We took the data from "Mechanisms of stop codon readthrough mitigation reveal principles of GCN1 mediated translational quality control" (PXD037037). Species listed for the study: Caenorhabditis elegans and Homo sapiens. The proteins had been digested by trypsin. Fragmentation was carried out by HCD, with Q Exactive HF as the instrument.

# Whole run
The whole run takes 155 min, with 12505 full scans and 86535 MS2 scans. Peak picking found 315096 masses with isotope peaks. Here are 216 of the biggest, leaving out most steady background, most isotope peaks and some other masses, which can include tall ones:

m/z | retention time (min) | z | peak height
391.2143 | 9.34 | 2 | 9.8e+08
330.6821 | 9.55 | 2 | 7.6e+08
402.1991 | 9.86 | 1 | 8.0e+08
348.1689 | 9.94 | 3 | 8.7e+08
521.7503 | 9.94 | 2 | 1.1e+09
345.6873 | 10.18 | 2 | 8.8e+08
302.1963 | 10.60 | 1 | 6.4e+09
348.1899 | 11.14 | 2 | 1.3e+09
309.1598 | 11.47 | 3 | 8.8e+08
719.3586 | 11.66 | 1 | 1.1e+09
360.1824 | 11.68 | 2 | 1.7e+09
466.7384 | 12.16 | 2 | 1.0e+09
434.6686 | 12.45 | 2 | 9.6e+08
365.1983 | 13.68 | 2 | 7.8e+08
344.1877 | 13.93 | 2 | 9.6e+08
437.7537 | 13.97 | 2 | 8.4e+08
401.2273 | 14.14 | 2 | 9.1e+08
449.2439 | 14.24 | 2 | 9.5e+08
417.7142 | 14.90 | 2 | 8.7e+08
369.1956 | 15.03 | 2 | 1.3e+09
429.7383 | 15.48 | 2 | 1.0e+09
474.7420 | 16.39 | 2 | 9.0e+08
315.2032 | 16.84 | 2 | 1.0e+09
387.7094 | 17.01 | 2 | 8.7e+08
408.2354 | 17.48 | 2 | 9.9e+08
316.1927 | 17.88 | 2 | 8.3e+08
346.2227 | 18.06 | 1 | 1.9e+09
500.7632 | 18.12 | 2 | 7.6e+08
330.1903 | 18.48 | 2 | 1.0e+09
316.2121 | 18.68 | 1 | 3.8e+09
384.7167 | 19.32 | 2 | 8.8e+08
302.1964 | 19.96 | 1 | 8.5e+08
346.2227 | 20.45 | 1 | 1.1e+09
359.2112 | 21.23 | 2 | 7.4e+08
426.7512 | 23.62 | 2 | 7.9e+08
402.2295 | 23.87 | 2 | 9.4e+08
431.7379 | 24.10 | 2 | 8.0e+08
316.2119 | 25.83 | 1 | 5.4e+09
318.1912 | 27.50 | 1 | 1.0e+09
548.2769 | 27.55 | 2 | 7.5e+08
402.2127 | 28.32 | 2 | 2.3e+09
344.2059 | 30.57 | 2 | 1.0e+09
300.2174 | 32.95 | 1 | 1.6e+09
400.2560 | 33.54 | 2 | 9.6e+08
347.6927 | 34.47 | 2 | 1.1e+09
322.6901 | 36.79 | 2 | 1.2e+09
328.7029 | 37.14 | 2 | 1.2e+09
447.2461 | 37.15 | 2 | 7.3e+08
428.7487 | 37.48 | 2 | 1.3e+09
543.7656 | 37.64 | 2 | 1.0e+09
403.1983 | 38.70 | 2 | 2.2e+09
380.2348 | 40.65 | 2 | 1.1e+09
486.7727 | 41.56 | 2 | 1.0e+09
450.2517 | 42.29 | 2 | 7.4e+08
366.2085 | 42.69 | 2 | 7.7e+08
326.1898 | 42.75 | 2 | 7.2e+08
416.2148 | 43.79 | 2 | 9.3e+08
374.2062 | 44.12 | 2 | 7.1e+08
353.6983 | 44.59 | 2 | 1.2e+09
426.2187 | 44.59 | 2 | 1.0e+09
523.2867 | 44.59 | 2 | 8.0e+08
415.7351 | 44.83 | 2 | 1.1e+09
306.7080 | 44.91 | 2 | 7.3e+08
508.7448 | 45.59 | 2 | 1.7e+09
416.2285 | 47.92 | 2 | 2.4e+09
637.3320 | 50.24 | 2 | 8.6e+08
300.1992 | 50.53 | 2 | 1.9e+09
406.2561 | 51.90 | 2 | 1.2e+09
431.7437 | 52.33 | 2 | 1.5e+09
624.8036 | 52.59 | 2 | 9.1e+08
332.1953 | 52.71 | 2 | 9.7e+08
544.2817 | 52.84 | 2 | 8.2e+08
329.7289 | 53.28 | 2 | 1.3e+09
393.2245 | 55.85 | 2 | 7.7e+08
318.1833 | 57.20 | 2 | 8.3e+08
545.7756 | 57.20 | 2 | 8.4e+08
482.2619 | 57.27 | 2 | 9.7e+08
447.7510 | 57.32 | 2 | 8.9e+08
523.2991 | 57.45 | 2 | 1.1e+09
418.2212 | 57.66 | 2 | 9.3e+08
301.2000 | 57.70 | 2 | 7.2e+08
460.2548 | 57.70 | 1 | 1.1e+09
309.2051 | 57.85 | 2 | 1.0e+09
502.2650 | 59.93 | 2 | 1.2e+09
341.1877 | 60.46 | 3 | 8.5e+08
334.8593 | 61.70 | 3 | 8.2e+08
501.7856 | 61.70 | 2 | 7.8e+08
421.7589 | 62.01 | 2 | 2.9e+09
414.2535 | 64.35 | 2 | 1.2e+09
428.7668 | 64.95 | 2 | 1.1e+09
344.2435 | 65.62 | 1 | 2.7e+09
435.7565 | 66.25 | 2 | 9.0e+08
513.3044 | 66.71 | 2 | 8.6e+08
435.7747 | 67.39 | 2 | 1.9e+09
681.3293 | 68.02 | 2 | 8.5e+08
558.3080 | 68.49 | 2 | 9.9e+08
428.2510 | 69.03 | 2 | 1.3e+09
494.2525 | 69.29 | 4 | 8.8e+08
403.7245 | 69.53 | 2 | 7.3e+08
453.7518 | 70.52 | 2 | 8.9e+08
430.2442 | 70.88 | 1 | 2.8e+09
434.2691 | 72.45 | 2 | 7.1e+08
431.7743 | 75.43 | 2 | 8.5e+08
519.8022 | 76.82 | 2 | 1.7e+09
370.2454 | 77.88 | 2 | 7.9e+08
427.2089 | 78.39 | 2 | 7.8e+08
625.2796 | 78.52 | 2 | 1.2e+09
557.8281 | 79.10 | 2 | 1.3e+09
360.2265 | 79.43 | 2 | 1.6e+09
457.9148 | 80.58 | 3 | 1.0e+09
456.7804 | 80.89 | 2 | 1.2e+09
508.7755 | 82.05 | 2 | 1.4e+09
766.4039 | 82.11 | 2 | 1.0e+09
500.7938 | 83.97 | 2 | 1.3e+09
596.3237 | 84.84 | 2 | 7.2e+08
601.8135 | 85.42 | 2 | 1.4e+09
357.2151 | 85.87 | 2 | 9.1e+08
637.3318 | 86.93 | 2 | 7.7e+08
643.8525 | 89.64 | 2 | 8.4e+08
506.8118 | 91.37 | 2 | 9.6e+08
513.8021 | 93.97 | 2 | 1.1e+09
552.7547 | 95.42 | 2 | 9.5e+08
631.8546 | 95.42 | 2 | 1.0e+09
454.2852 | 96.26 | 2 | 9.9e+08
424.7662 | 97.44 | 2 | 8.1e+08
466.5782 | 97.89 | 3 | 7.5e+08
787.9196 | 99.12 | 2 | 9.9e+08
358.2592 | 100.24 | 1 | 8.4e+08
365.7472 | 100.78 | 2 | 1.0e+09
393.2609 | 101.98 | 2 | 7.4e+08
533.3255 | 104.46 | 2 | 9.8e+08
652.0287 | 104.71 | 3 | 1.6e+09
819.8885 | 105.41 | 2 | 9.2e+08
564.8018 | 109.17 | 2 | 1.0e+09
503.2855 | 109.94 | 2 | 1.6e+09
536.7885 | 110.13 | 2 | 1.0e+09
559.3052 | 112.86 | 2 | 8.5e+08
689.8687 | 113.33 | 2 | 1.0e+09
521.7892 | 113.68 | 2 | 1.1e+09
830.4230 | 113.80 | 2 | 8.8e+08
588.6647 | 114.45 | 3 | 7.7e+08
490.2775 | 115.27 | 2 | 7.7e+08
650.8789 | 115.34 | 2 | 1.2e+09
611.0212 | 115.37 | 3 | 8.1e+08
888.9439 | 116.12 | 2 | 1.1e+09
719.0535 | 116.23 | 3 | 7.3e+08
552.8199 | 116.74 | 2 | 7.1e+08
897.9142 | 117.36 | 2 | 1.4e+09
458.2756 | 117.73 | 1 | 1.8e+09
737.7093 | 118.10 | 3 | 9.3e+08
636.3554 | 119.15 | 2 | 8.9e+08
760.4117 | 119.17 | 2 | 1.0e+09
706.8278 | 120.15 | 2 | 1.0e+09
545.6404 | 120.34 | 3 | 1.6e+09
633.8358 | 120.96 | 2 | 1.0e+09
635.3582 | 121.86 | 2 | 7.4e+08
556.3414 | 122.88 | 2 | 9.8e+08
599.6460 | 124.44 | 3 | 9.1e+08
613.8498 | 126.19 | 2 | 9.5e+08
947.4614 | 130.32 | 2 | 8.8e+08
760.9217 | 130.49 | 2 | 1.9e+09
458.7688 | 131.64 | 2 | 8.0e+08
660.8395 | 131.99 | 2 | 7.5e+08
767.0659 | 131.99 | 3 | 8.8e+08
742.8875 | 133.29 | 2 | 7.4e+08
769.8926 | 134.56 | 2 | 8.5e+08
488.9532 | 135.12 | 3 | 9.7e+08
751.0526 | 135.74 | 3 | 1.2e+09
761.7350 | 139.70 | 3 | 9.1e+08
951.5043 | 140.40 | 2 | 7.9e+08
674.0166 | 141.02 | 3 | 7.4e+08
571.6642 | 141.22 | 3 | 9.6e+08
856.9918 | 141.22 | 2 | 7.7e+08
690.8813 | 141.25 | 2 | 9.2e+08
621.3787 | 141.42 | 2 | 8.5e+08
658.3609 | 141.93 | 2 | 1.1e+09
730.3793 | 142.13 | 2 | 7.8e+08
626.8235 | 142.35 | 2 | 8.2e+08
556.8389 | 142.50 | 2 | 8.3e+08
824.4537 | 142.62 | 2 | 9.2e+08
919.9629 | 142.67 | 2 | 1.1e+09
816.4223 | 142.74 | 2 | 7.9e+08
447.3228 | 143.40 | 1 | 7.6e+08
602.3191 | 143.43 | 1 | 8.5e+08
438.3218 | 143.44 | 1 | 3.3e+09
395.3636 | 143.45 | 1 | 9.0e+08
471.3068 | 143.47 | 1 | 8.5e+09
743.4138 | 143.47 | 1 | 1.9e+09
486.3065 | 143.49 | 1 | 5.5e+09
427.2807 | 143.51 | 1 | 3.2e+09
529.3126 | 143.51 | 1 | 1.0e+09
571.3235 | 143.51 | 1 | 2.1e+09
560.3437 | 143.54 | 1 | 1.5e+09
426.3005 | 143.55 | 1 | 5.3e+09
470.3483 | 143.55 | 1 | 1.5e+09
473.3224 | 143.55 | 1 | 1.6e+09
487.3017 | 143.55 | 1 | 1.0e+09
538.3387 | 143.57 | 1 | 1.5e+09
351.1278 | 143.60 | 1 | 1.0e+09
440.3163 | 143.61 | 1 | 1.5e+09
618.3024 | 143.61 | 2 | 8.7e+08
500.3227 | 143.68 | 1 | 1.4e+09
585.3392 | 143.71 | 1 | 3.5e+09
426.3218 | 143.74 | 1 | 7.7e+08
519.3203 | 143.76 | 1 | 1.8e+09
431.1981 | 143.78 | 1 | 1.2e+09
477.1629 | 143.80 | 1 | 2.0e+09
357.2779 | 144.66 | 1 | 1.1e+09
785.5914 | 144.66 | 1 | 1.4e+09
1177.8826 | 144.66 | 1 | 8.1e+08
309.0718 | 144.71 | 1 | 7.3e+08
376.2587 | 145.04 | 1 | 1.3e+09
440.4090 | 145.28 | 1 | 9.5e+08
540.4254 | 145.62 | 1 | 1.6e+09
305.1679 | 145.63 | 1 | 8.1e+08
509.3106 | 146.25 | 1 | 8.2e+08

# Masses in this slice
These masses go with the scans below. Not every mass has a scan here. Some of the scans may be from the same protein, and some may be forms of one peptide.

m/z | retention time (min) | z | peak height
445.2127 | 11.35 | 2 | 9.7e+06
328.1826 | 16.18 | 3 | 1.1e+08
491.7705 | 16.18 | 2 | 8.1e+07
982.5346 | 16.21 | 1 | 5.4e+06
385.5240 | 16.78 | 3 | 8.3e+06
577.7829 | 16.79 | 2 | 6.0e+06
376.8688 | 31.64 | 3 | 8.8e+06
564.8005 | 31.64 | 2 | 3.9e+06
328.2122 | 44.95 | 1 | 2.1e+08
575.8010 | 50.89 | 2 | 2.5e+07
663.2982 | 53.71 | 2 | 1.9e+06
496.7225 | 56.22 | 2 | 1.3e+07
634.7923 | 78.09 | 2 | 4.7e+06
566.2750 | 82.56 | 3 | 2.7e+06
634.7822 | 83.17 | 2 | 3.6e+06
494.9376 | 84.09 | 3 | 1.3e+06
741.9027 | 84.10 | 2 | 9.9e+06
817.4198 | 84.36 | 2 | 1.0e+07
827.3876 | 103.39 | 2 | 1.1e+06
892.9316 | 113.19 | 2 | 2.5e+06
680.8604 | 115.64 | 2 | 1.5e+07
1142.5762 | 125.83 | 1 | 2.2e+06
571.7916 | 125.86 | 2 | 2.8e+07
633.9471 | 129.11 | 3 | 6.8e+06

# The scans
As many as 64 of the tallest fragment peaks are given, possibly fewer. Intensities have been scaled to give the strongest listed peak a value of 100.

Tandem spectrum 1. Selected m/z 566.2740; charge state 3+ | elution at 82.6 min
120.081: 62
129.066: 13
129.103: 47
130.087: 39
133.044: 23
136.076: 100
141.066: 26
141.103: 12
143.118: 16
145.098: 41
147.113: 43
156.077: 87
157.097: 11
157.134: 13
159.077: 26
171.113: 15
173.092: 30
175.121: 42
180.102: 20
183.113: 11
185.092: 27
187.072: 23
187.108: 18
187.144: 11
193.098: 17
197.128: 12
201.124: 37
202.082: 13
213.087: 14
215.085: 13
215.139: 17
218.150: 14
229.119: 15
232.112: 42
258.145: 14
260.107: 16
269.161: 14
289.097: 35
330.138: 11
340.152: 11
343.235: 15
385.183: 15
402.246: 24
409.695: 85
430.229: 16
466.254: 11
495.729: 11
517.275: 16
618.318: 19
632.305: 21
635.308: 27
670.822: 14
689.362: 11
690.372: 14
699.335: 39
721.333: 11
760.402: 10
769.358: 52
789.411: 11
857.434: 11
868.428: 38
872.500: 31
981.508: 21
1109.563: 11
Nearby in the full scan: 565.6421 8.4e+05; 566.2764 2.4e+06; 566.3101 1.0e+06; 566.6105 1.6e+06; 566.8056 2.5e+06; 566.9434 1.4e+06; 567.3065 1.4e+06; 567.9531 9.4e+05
Call: ADLGAC[Carbamidomethyl]QLVHDDNLR
Match probability: 0.99
Lower-ranked matches: -
Source protein: Luc7-like protein 3 (luc-7l3, Q8ITY5)
Peak labels: [(769.358, "y6"), (175.121, "y1"), (699.335, "y12 2+"), (868.428, "y7"), (289.097, "internal GAC[Carbamidomethyl]"), (635.308, "y10 2+"), (159.077, "a2"), (402.246, "y3"), (133.044, "Imm-C(cam)"), (187.072, "b2"), (632.305, "y5"), (981.508, "y8"), (517.275, "y4"), (385.183, "y6 2+"), (670.822, "y11 2+"), (1109.563, "y9")]

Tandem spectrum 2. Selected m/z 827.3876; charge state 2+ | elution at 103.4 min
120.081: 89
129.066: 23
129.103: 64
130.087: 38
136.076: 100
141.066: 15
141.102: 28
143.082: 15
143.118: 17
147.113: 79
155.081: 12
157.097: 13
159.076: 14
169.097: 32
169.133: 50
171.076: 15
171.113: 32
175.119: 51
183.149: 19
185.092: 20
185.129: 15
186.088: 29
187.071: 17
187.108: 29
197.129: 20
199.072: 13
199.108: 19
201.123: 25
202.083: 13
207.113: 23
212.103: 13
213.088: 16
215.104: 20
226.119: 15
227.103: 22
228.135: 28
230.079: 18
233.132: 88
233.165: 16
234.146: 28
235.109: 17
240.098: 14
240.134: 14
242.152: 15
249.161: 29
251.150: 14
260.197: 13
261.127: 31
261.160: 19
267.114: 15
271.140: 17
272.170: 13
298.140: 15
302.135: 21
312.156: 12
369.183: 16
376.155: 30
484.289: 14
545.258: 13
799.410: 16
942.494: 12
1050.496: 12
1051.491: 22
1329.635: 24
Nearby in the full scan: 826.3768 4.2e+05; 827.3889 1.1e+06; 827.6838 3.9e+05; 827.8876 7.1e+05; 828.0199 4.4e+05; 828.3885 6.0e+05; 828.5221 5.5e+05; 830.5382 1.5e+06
Call: M[Oxidation]IDASNFM[Oxidation]VEHLSK
Match probability: 0.90
Lower-ranked matches: -
Source protein: Mitochondrial import inner membrane translocase subunit Tim8 (ddp-1, Q9N408)
Peak labels: [(120.081, "Imm-F"), (233.132, "a2"), (147.113, "y1"), (129.103, "y1-H2O"), (130.087, "y1-NH3"), (261.127, "b2"), (376.155, "b3"), (234.146, "y2"), (197.129, "b2-CH4SO"), (484.289, "y4"), (312.156, "b3-CH4SO")]

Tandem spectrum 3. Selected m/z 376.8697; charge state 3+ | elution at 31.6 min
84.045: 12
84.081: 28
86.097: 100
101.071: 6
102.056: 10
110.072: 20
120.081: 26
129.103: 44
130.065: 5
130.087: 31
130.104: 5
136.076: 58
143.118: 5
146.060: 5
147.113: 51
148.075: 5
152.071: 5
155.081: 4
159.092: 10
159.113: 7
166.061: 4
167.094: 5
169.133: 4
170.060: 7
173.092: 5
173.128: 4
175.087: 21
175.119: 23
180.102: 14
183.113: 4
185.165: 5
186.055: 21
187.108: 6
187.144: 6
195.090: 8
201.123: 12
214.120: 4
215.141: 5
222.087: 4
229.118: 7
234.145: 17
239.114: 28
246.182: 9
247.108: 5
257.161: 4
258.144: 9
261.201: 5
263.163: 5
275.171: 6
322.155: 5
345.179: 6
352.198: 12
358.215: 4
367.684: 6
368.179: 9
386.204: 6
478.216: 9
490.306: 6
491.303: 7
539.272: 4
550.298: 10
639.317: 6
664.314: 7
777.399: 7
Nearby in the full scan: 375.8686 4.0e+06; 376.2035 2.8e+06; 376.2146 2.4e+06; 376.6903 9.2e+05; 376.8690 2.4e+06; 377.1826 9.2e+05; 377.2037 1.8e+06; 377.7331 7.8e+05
Call: ITHISVDESK
Match probability: 0.99
Lower-ranked matches: -
Source protein: Large ribosomal subunit protein bL9m (mrpl-9, Q95X39)
Peak labels: [(86.097, "Imm-L/I"), (147.113, "y1"), (129.103, "y1-H2O"), (130.087, "y1-NH3"), (84.081, "Imm-K-NH3"), (110.072, "Imm-H"), (234.145, "y2"), (352.198, "b3"), (84.045, "Imm-E-H2O"), (102.056, "Imm-E"), (478.216, "y4"), (777.399, "y7"), (664.314, "y6"), (345.179, "y3-H2O"), (187.144, "a2"), (173.092, "y3-H2O 2+"), (130.104, "y1-H2O M+1"), (215.141, "b2")]

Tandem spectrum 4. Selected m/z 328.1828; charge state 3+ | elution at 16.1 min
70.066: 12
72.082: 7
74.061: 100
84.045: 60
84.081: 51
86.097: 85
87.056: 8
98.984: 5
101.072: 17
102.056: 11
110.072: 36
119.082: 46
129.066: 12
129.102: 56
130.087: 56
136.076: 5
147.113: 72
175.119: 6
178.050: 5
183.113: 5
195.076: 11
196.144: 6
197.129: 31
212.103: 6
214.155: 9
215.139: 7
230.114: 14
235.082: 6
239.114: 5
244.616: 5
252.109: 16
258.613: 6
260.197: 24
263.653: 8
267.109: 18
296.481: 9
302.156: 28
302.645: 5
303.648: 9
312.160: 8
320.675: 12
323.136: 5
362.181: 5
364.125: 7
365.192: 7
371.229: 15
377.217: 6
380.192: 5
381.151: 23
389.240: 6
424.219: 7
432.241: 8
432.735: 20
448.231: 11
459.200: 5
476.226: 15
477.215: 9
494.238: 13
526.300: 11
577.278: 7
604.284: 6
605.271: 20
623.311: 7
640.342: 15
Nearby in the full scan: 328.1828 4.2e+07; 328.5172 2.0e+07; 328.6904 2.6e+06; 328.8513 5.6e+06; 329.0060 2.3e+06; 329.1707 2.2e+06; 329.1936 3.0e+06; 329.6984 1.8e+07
Call: TQINHEIK
Match probability: 0.98
Lower-ranked matches: -
Source protein: Nematode cuticle collagen N-terminal domain-containing protein (col-133, Q9XUE9)
Peak labels: [(74.061, "y1 2+"), (86.097, "Imm-L/I"), (147.113, "y1"), (84.045, "Imm-E-H2O"), (129.102, "y1-H2O"), (130.087, "y1-NH3"), (84.081, "Imm-K-NH3"), (110.072, "Imm-H"), (260.197, "y2"), (381.151, "internal NHE"), (432.735, "y7-NH3 2+"), (267.109, "internal HE"), (101.072, "Imm-Q"), (252.109, "internal NH"), (640.342, "y5"), (371.229, "y3-H2O"), (230.114, "b2"), (494.238, "internal INHE"), (320.675, "y5 2+"), (102.056, "Imm-E"), (526.300, "y4"), (263.653, "y4 2+"), (432.241, "y7-H2O 2+"), (87.056, "Imm-N"), (312.160, "y5-NH3 2+"), (577.278, "b5-NH3"), (623.311, "y5-NH3"), (365.192, "internal INH"), (389.240, "y3"), (212.103, "b2-H2O"), (377.217, "y6 2+"), (380.192, "internal HEI"), (239.114, "internal HE-CO"), (362.181, "internal HEI-H2O")]

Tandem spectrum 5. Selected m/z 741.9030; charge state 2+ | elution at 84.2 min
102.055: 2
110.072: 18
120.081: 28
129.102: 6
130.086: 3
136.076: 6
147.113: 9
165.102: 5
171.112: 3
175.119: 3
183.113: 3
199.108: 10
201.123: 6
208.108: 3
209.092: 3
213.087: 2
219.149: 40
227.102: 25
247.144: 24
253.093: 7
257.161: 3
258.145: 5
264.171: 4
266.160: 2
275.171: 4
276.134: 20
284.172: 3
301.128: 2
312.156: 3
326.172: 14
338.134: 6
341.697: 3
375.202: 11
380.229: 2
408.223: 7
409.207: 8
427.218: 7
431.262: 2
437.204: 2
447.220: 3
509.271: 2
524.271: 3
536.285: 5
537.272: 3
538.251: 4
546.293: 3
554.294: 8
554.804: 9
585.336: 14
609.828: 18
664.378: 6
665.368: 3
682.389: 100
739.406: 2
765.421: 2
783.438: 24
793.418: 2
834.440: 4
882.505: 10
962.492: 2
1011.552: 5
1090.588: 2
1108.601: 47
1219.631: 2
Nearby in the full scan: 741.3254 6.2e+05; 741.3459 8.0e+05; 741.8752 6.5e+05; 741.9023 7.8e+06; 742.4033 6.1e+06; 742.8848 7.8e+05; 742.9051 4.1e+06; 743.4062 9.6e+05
Call: VFQPEVTPPGGVQK
Match probability: 0.99
Lower-ranked matches: -
Source protein: Large ribosomal subunit protein bL9m (mrpl-9, Q95X39)
Peak labels: [(682.389, "y7"), (1108.601, "y11"), (219.149, "a2"), (120.081, "Imm-F"), (227.102, "internal PE"), (783.438, "y8"), (247.144, "b2"), (276.134, "internal FQ"), (609.828, "y12-H2O 2+"), (326.172, "internal PEV"), (585.336, "y6"), (375.202, "b3"), (882.505, "y9"), (199.108, "internal TP"), (147.113, "y1"), (554.804, "y11 2+"), (408.223, "internal PPGGV"), (427.218, "internal PEVT"), (201.123, "internal VT"), (129.102, "y1-H2O"), (536.285, "internal PPGGVQ"), (1011.552, "y10"), (258.145, "y2-NH3"), (275.171, "y2"), (341.697, "y7 2+"), (257.161, "y2-H2O"), (209.092, "internal PE-H2O"), (546.293, "y11-NH3 2+"), (183.113, "internal VT-H2O"), (130.086, "y1-NH3"), (665.368, "y7-NH3"), (171.112, "internal TP-CO"), (524.271, "internal PEVTP"), (102.055, "Imm-E"), (1219.631, "y12-NH3"), (1090.588, "y11-H2O"), (431.262, "y4"), (765.421, "y8-H2O")]

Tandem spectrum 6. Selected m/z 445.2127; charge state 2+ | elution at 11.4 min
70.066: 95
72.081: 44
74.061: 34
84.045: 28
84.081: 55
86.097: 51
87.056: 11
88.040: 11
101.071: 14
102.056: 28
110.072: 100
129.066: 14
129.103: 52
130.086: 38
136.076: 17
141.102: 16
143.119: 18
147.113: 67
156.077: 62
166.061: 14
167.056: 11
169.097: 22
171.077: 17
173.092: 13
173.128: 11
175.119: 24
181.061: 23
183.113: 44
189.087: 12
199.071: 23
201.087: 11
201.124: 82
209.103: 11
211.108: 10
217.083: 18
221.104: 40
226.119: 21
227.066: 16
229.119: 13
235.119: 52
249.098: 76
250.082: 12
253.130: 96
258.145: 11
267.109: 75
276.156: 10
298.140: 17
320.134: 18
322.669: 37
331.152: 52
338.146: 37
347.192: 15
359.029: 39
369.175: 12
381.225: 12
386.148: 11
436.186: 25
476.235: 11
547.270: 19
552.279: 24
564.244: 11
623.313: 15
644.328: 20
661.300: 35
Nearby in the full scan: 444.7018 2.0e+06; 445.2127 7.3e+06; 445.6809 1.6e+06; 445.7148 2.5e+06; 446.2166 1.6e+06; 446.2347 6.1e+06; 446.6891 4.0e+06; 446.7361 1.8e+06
Call: EHAPTTPH
Match probability: 0.95
Lower-ranked matches: -
Source protein: Large ribosomal subunit protein bL9m (mrpl-9, Q95X39)
Peak labels: [(110.072, "Imm-H"), (253.130, "y2"), (70.066, "Imm-P"), (249.098, "b2-H2O"), (267.109, "b2"), (156.077, "y1"), (235.119, "y2-H2O"), (338.146, "b3"), (74.061, "Imm-T"), (84.045, "Imm-E-H2O"), (102.056, "a1"), (552.279, "y5"), (320.134, "b3-H2O"), (623.313, "y6")]

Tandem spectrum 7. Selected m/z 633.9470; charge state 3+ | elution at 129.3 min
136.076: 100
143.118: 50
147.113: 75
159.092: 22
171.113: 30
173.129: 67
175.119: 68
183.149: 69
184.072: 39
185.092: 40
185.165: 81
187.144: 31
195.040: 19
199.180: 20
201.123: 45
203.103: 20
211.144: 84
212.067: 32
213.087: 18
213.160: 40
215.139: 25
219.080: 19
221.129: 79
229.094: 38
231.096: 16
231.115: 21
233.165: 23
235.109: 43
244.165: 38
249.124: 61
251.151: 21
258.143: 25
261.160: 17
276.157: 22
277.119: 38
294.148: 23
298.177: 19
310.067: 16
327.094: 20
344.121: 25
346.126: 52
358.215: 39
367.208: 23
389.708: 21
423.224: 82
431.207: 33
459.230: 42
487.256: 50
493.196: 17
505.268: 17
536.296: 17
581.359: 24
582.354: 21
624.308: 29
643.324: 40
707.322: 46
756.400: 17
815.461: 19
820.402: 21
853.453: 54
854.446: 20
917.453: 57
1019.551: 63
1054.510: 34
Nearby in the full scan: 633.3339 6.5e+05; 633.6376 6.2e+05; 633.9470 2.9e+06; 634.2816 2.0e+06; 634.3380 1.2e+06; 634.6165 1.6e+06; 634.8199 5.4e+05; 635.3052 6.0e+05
Call: NNDFTEDFPIFEHM[Oxidation]K
Match probability: 0.99
Lower-ranked matches: -
Source protein: Large ribosomal subunit protein bL9m (mrpl-9, Q95X39)
Peak labels: [(147.113, "y1"), (917.453, "y7"), (853.453, "y7-CH4SO"), (707.322, "y5"), (459.230, "y7 2+"), (643.324, "y5-CH4SO"), (277.119, "y2-NH3"), (229.094, "b2"), (431.207, "y3"), (212.067, "b2-NH3"), (344.121, "b3"), (294.148, "y2"), (367.208, "y3-CH4SO"), (820.402, "y6"), (327.094, "b3-NH3"), (756.400, "y6-CH4SO")]

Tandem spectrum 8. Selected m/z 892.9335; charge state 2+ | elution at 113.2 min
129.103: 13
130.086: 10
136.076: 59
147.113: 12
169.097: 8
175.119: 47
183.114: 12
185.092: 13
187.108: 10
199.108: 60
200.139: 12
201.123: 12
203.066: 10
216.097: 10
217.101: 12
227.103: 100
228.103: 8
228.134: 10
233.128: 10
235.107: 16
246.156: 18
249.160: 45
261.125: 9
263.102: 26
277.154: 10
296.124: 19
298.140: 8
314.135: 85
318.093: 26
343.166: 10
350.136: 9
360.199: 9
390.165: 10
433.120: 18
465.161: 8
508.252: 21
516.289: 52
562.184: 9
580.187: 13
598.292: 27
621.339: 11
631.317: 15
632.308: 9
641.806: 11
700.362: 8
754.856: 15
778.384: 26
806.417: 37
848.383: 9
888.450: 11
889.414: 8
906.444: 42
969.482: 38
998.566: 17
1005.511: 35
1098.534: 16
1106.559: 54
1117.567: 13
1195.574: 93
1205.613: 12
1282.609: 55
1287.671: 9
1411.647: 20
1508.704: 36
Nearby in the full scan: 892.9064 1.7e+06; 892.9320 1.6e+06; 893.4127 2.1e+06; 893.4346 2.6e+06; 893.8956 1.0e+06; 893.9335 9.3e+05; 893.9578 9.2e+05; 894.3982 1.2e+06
Call: LYPESPEYGQLGFER
Match probability: 0.99
Lower-ranked matches: -
Source protein: Luc7-like protein 3 (luc-7l3, Q8ITY5)
Peak labels: [(1195.574, "y10"), (314.135, "internal PES"), (136.076, "Imm-Y"), (1282.609, "y11"), (175.119, "y1"), (249.160, "a2"), (969.482, "y8"), (806.417, "y7"), (1508.704, "y13"), (598.292, "y10 2+"), (508.252, "y4"), (1411.647, "y12"), (296.124, "internal PES-H2O"), (754.856, "y13 2+"), (621.339, "y5"), (641.806, "y11 2+"), (390.165, "internal YPE"), (277.154, "b2")]
Probably co-isolated: FDSDDVTVQFDGVNAR/2 at m/z 892.91, with y2 246.156, b2 263.102, b3 350.136, y3 360.199, b4 465.161, y5 516.289, b5 580.187, y6 631.317, y7 778.384, y8 906.444, y9 1005.511, y10 1106.559

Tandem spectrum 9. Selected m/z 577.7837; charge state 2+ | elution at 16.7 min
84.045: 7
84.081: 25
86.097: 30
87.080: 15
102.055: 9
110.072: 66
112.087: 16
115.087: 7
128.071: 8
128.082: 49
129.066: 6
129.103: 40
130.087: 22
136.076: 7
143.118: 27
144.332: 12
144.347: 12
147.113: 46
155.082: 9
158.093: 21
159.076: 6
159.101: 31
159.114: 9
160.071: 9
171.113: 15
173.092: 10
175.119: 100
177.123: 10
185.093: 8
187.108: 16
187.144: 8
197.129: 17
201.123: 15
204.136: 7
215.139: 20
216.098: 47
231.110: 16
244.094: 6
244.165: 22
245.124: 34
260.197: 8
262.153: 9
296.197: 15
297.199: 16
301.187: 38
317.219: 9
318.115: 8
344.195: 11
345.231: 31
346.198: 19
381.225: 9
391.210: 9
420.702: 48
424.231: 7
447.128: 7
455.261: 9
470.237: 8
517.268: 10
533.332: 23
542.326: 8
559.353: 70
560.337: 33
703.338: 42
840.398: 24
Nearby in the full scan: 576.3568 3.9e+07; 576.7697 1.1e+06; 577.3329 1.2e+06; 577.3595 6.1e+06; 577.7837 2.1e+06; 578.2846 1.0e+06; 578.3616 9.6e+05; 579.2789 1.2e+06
Call: TNVHGEGN[Deamidated]GIR
Match probability: 0.95
Lower-ranked matches: -
Source protein: Protein phosphatase ppm-1.A (ppm-1.A, Q19775)
Peak labels: [(175.119, "y1"), (110.072, "Imm-H"), (420.702, "y8 2+"), (216.098, "b2"), (703.338, "y7"), (86.097, "Imm-L/I"), (840.398, "y8"), (158.093, "y1-NH3"), (112.087, "Imm-R-NH3"), (102.055, "Imm-E"), (470.237, "y9 2+"), (84.045, "Imm-E-H2O"), (244.094, "internal GEG")]

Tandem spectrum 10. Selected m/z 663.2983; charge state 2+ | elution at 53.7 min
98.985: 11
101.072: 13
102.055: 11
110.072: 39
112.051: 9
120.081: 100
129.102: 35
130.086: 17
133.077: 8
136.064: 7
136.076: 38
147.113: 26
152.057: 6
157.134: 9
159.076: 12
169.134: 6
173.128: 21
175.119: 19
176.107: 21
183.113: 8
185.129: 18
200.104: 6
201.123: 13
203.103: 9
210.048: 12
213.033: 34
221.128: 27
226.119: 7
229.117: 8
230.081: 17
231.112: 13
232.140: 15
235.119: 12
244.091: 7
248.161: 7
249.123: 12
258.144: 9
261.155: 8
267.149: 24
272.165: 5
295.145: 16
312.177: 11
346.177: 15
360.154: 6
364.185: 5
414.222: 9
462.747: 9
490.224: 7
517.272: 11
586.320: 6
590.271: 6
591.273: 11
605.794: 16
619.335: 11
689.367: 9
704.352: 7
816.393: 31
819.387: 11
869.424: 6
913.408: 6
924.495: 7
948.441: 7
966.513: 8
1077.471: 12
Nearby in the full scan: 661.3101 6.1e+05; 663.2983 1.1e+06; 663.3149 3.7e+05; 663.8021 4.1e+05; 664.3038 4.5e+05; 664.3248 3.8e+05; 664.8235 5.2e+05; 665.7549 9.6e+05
Call: FTEEDLTDNNK
Match probability: 0.99
Lower-ranked matches: -
Source protein: Beta-lactamase-related domain-containing protein (lact-5, Q18384)
Peak labels: [(120.081, "Imm-F"), (129.102, "y1-H2O"), (221.128, "a2"), (147.113, "y1"), (130.086, "y1-NH3"), (231.112, "b2-H2O"), (1077.471, "y9"), (249.123, "b2"), (591.273, "y5"), (102.055, "Imm-E"), (819.387, "y7"), (261.155, "y2"), (704.352, "y6"), (948.441, "y8"), (490.224, "y4"), (360.154, "b3-H2O")]

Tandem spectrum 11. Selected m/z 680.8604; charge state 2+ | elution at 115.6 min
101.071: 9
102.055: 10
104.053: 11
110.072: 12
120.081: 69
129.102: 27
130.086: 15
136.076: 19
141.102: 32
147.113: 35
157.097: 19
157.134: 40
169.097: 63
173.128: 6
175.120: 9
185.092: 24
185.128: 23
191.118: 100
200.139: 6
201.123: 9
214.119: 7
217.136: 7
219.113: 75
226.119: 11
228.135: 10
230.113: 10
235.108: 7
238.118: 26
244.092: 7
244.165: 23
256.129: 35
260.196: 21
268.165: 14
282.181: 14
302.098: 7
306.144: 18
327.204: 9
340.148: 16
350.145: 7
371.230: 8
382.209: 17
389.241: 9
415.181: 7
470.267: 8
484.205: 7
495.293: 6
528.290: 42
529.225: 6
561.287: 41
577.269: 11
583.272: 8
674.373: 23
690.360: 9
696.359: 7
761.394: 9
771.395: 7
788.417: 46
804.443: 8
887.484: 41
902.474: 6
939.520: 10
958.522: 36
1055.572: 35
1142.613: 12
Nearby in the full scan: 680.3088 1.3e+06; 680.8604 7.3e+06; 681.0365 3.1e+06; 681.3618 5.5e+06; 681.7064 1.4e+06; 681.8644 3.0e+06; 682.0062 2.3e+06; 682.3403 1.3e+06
Call: AFSPAVNIGDELK
Match probability: 0.99
Lower-ranked matches: -
Source protein: sulfite oxidase (suox-1, Q9XTQ8)
Peak labels: [(191.118, "a2"), (219.113, "b2"), (120.081, "Imm-F"), (169.097, "internal PA"), (788.417, "y7"), (528.290, "y10 2+"), (887.484, "y8"), (561.287, "y5"), (958.522, "y9"), (1055.572, "y10"), (256.129, "internal SPA"), (147.113, "y1"), (141.102, "internal PA-CO"), (129.102, "y1-H2O"), (238.118, "internal SPA-H2O"), (185.092, "internal SP"), (674.373, "y6"), (260.196, "y2"), (157.097, "internal SP-CO"), (306.144, "b3"), (382.209, "internal PAVN"), (130.086, "y1-NH3"), (268.165, "internal PAV"), (1142.613, "y11"), (228.135, "internal NI"), (102.055, "Imm-E"), (389.241, "y3"), (327.204, "internal VNI"), (371.230, "y3-H2O"), (214.119, "internal VN"), (235.108, "internal FS"), (771.395, "y7-NH3"), (415.181, "internal IGDE"), (302.098, "internal GDE"), (495.293, "internal PAVNI"), (200.139, "internal NI-CO")]

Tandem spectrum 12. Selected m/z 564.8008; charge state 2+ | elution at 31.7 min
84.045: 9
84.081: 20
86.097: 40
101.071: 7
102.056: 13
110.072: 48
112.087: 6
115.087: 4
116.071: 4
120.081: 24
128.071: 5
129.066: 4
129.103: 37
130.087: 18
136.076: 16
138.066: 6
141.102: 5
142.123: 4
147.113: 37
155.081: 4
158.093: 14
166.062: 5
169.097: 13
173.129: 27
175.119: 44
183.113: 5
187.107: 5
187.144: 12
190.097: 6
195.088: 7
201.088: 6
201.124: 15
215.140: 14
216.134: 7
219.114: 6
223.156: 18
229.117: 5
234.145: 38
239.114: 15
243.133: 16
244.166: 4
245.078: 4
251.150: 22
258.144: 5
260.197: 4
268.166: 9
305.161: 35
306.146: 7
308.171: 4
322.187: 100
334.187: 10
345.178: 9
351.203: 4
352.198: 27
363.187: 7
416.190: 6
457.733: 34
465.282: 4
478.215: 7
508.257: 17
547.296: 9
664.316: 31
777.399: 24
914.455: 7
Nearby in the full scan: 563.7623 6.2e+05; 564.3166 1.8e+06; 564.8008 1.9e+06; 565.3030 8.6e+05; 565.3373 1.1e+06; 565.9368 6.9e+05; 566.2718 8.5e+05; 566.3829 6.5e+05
The same neutral mass as scan 3, at another charge and at about the same time. Recurring here: scan 3's b2, b3, y1, y2, y4, y6 and y7.
Call: ITHISVDESK
Match probability: 0.99
Lower-ranked matches: -
Source protein: Large ribosomal subunit protein bL9m (mrpl-9, Q95X39)
Peak labels: [(110.072, "Imm-H"), (86.097, "Imm-L/I"), (234.145, "y2"), (147.113, "y1"), (129.103, "y1-H2O"), (457.733, "y8 2+"), (664.316, "y6"), (352.198, "b3"), (777.399, "y7"), (84.081, "Imm-K-NH3"), (130.087, "y1-NH3"), (508.257, "y9 2+"), (215.140, "b2"), (102.056, "Imm-E"), (187.144, "a2"), (334.187, "b3-H2O"), (345.178, "y3-H2O"), (84.045, "Imm-E-H2O"), (478.215, "y4"), (363.187, "y3"), (216.134, "y2-H2O"), (914.455, "y8"), (465.282, "b4")]

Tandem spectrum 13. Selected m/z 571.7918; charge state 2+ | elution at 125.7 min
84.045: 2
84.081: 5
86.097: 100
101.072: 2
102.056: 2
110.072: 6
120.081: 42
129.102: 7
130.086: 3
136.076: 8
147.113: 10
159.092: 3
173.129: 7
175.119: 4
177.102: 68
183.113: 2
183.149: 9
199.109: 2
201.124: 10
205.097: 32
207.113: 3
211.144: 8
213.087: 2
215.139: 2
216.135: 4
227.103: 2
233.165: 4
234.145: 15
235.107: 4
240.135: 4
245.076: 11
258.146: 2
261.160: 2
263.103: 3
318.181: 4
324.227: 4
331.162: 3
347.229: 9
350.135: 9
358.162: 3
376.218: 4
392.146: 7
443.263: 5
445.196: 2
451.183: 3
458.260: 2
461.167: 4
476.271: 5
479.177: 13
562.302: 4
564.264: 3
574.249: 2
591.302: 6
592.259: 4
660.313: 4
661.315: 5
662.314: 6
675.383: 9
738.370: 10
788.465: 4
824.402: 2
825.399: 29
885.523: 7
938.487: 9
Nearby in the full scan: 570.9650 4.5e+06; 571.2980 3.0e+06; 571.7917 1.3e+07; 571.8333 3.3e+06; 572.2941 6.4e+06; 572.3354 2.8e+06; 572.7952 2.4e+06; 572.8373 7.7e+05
Call: GFLSFDEISK
Match probability: 0.99
Lower-ranked matches: -
Source protein: Protein phosphatase ppm-1.A (ppm-1.A, Q19775)
Peak labels: [(86.097, "Imm-L/I"), (177.102, "a2"), (120.081, "Imm-F"), (205.097, "b2"), (825.399, "y7"), (234.145, "y2"), (479.177, "internal SFDE"), (245.076, "internal DE"), (738.370, "y6"), (147.113, "y1"), (201.124, "internal LS"), (347.229, "y3"), (350.135, "internal SFD"), (938.487, "y8"), (129.102, "y1-H2O"), (392.146, "internal FDE"), (173.129, "internal LS-CO"), (591.302, "y5"), (476.271, "y4"), (84.081, "Imm-K-NH3"), (235.107, "internal SF"), (216.135, "y2-H2O"), (318.181, "b3"), (233.165, "internal FL-CO"), (263.103, "internal FD"), (207.113, "internal SF-CO"), (358.162, "internal DEI"), (130.086, "y1-NH3"), (183.113, "internal LS-H2O"), (445.196, "internal DEIS"), (102.056, "Imm-E"), (84.045, "Imm-E-H2O"), (458.260, "y4-H2O"), (261.160, "internal FL")]

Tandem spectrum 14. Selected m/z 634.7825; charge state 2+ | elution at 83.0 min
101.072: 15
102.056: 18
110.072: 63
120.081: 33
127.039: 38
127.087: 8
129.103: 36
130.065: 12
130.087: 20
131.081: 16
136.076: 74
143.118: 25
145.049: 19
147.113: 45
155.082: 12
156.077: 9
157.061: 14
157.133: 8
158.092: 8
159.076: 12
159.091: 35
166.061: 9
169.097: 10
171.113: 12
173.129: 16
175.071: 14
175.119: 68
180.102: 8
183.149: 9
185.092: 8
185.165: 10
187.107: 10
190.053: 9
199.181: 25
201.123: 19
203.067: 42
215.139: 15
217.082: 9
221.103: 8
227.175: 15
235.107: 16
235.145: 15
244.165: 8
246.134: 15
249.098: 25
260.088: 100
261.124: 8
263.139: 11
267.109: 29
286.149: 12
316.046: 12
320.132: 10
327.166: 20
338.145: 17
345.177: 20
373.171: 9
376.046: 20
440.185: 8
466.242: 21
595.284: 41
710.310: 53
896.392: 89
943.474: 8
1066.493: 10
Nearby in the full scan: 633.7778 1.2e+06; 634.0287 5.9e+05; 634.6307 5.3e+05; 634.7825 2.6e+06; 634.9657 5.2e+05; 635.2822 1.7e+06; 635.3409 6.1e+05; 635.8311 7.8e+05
Call: SN[Deamidated]GLWDEYQR
Match probability: 0.98
Lower-ranked matches: -
Source protein: Nematode cuticle collagen N-terminal domain-containing protein (col-160, Q20921)
Peak labels: [(260.088, "b3"), (896.392, "y6"), (136.076, "Imm-Y"), (175.119, "y1"), (710.310, "y5"), (203.067, "b2"), (595.284, "y4"), (159.091, "Imm-W"), (143.118, "internal GL-CO"), (466.242, "y3"), (345.177, "a4"), (102.056, "Imm-E"), (101.072, "Imm-Q"), (175.071, "a2"), (171.113, "internal GL"), (286.149, "y2-NH3"), (1066.493, "y8"), (373.171, "b4"), (158.092, "y1-NH3"), (440.185, "y6-NH3 2+")]

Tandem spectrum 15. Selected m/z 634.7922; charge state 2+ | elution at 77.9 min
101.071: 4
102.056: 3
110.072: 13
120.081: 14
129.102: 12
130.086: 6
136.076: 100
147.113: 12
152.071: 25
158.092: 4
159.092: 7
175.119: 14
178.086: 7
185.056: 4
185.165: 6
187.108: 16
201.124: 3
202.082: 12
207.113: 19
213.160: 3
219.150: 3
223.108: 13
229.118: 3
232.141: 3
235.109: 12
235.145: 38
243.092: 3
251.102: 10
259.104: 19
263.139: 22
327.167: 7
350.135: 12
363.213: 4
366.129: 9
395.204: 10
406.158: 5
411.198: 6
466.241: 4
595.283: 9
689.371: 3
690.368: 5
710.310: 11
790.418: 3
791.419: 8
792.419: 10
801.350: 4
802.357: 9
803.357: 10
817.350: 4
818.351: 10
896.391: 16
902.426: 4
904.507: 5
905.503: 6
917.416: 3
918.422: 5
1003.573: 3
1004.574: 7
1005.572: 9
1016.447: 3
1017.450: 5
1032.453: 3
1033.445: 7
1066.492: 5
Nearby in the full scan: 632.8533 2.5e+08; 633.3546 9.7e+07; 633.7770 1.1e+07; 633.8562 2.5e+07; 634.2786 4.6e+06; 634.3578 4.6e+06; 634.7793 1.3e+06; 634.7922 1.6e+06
Call: SNGLWDEYQR isolated at M+1
Match probability: 0.99
Lower-ranked matches: -
Source protein: Nematode cuticle collagen N-terminal domain-containing protein (col-160, Q20921)
Peak labels: [(136.076, "Imm-Y"), (259.104, "b3"), (896.391, "y6"), (175.119, "y1"), (202.082, "b2"), (710.310, "y5"), (595.283, "y4"), (159.092, "Imm-W"), (1066.492, "y8"), (158.092, "y1-NH3"), (101.071, "Imm-Q"), (466.241, "y3"), (185.056, "b2-NH3"), (102.056, "Imm-E")]

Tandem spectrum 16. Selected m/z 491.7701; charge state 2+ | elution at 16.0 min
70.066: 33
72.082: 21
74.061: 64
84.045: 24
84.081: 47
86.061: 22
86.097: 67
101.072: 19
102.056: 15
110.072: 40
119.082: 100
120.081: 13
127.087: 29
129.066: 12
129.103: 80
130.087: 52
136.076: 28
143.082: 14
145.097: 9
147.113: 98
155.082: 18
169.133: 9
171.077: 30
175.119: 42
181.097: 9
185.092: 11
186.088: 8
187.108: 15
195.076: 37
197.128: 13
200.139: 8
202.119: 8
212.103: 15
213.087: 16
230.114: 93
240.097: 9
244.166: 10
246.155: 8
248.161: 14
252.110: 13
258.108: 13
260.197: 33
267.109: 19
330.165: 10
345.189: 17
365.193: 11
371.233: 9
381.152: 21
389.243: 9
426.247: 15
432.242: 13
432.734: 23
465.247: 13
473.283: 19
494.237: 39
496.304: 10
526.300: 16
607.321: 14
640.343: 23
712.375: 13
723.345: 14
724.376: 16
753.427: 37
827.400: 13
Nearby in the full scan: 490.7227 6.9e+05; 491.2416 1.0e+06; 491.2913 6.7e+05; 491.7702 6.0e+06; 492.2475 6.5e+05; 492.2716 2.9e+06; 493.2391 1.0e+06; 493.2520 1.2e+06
Same neutral mass as scan 4, in a different charge state and at about the same time. The peaks in common include that scan's b2, y1, y2, y3, y4 and y5.
Call: TQINHEIK
Match probability: 0.99
Lower-ranked matches: -
Source protein: Nematode cuticle collagen N-terminal domain-containing protein (col-133, Q9XUE9)
Peak labels: [(147.113, "y1"), (230.114, "b2"), (129.103, "y1-H2O"), (86.097, "Imm-L/I"), (74.061, "a1"), (130.087, "y1-NH3"), (84.081, "Imm-K-NH3"), (110.072, "Imm-H"), (494.237, "internal INHE"), (753.427, "y6"), (260.197, "y2"), (84.045, "Imm-E-H2O"), (640.343, "y5"), (432.734, "y7-NH3 2+"), (381.152, "internal NHE"), (101.072, "Imm-Q"), (213.087, "b2-NH3"), (526.300, "y4"), (212.103, "b2-H2O"), (102.056, "Imm-E"), (723.345, "b6"), (432.242, "y7-H2O 2+"), (365.193, "internal INH"), (371.233, "y3-H2O"), (389.243, "y3"), (202.119, "a2")]

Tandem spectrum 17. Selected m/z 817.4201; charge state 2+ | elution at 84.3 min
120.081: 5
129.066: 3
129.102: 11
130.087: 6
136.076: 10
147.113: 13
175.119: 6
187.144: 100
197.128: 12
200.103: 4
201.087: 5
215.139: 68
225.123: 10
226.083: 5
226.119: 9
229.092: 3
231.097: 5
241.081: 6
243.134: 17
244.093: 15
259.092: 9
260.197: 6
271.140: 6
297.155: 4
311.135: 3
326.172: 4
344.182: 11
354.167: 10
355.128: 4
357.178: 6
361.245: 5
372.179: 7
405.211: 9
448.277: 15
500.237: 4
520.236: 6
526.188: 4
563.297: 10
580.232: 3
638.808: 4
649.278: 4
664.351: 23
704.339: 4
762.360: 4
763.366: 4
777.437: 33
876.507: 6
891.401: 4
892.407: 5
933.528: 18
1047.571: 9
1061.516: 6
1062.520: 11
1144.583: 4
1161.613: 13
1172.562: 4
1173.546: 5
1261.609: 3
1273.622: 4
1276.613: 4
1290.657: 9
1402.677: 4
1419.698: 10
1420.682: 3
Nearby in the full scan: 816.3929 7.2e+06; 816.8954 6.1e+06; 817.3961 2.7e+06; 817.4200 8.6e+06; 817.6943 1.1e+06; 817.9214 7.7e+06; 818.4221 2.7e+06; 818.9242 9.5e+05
Call: TLEENNGVLTDSTLK
Match probability: 0.99
Lower-ranked matches: -
Source protein: Protein phosphatase ppm-1.A (ppm-1.A, Q19775)
Peak labels: [(187.144, "a2"), (215.139, "b2"), (777.437, "y7"), (664.351, "y6"), (933.528, "y9"), (448.277, "y4"), (244.093, "internal EN"), (1161.613, "y11"), (147.113, "y1"), (197.128, "b2-H2O"), (344.182, "b3"), (129.102, "y1-H2O"), (1419.698, "y13"), (1047.571, "y10"), (259.092, "internal EE"), (1290.657, "y12"), (876.507, "y8"), (241.081, "internal EE-H2O"), (130.087, "y1-NH3"), (271.140, "internal NGV"), (260.197, "y2"), (226.083, "internal EN-H2O"), (361.245, "y3"), (231.097, "internal EE-CO"), (326.172, "b3-H2O"), (1273.622, "y12-NH3"), (1402.677, "y13-NH3"), (1144.583, "y11-NH3"), (229.092, "internal NN")]
Probably co-isolated: ELEAQGLELEDSGNK/2 at m/z 816.39, with b2 243.134, b3 372.179, y4 405.211, y5 520.236, y6 649.278, y7 762.360, y8 891.401, y10 1061.516

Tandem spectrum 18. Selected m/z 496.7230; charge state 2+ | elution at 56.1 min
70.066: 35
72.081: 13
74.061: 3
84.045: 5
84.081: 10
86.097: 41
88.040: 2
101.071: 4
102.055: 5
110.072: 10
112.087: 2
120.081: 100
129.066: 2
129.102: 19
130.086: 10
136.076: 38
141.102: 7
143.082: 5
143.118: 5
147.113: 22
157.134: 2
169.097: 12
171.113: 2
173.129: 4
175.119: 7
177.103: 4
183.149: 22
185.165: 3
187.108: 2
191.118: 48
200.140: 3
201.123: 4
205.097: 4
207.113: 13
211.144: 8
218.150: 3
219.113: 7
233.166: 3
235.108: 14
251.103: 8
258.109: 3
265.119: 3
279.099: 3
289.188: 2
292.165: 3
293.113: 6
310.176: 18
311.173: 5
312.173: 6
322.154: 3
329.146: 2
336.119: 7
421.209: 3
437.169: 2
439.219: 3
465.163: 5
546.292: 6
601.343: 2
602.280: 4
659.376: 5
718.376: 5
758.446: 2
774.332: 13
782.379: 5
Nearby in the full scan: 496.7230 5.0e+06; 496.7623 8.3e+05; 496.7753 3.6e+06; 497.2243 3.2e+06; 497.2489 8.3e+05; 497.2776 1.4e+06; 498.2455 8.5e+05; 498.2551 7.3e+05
Call: AFGDYEYK
Match probability: 0.99
Lower-ranked matches: -
Source protein: Protein phosphatase ppm-1.A (ppm-1.A, Q19775)
Peak labels: [(120.081, "Imm-F"), (191.118, "a2"), (136.076, "Imm-Y"), (147.113, "y1"), (129.102, "y1-H2O"), (310.176, "y2"), (774.332, "y6"), (130.086, "y1-NH3"), (84.081, "Imm-K-NH3"), (251.103, "internal DY-CO"), (336.119, "internal GDY"), (219.113, "b2"), (293.113, "internal YE"), (102.055, "Imm-E"), (465.163, "internal GDYE"), (84.045, "Imm-E-H2O"), (205.097, "internal FG"), (602.280, "y4"), (177.103, "internal FG-CO"), (279.099, "internal DY"), (439.219, "y3"), (421.209, "y3-H2O"), (292.165, "y2-H2O"), (265.119, "internal YE-CO"), (88.040, "Imm-D")]
Probably co-isolated: YAVLAADAAK/2 at m/z 496.77, with y2 218.150, b2 235.108, y3 289.188, y6 546.292, y7 659.376, y8 758.446

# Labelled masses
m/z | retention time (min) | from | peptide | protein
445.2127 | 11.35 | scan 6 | EHAPTTPH | mrpl-9
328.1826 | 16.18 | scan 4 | TQINHEIK | col-133
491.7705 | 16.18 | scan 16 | TQINHEIK | col-133
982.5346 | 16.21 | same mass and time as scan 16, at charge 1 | TQINHEIK | col-133
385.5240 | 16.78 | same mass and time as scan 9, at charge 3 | TNVHGEGN[Deamidated]GIR | ppm-1.A
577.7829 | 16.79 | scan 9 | TNVHGEGN[Deamidated]GIR | ppm-1.A
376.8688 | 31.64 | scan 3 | ITHISVDESK | mrpl-9
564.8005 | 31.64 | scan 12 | ITHISVDESK | mrpl-9
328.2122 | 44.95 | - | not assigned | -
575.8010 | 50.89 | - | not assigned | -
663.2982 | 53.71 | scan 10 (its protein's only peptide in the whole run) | FTEEDLTDNNK | lact-5 (rests on one peptide)
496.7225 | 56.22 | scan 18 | AFGDYEYK | ppm-1.A
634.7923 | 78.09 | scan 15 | SNGLWDEYQR isolated at M+1 | col-160
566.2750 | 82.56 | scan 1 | ADLGAC[Carbamidomethyl]QLVHDDNLR | luc-7l3
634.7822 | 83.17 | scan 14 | SN[Deamidated]GLWDEYQR | col-160
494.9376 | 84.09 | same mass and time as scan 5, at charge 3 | VFQPEVTPPGGVQK | mrpl-9
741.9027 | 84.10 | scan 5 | VFQPEVTPPGGVQK | mrpl-9
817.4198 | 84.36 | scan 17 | TLEENNGVLTDSTLK | ppm-1.A
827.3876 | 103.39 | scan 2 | M[Oxidation]IDASNFM[Oxidation]VEHLSK | ddp-1
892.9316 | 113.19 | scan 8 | LYPESPEYGQLGFER | luc-7l3
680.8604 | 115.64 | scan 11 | AFSPAVNIGDELK | suox-1
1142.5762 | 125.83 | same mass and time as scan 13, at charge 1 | GFLSFDEISK | ppm-1.A
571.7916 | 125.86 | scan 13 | GFLSFDEISK | ppm-1.A
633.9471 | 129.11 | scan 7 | NNDFTEDFPIFEHM[Oxidation]K | mrpl-9

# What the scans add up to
- Scans 1 and 8: 2 peptides of Luc7-like protein 3 (luc-7l3, Q8ITY5). These scans cover residues 55-69 and 71-85 of its 319 residues.
- Scans 3, 5, 6, 7 and 12: 4 peptides of Large ribosomal subunit protein bL9m (mrpl-9, Q95X39). These scans cover residues 28-41, 215-224 and 254-276 of its 276 residues.
- Scans 9, 13, 17 and 18: 4 peptides of Protein phosphatase ppm-1.A (ppm-1.A, Q19775). These scans cover residues 96-106, 176-190, 199-208 and 286-293 of its 468 residues.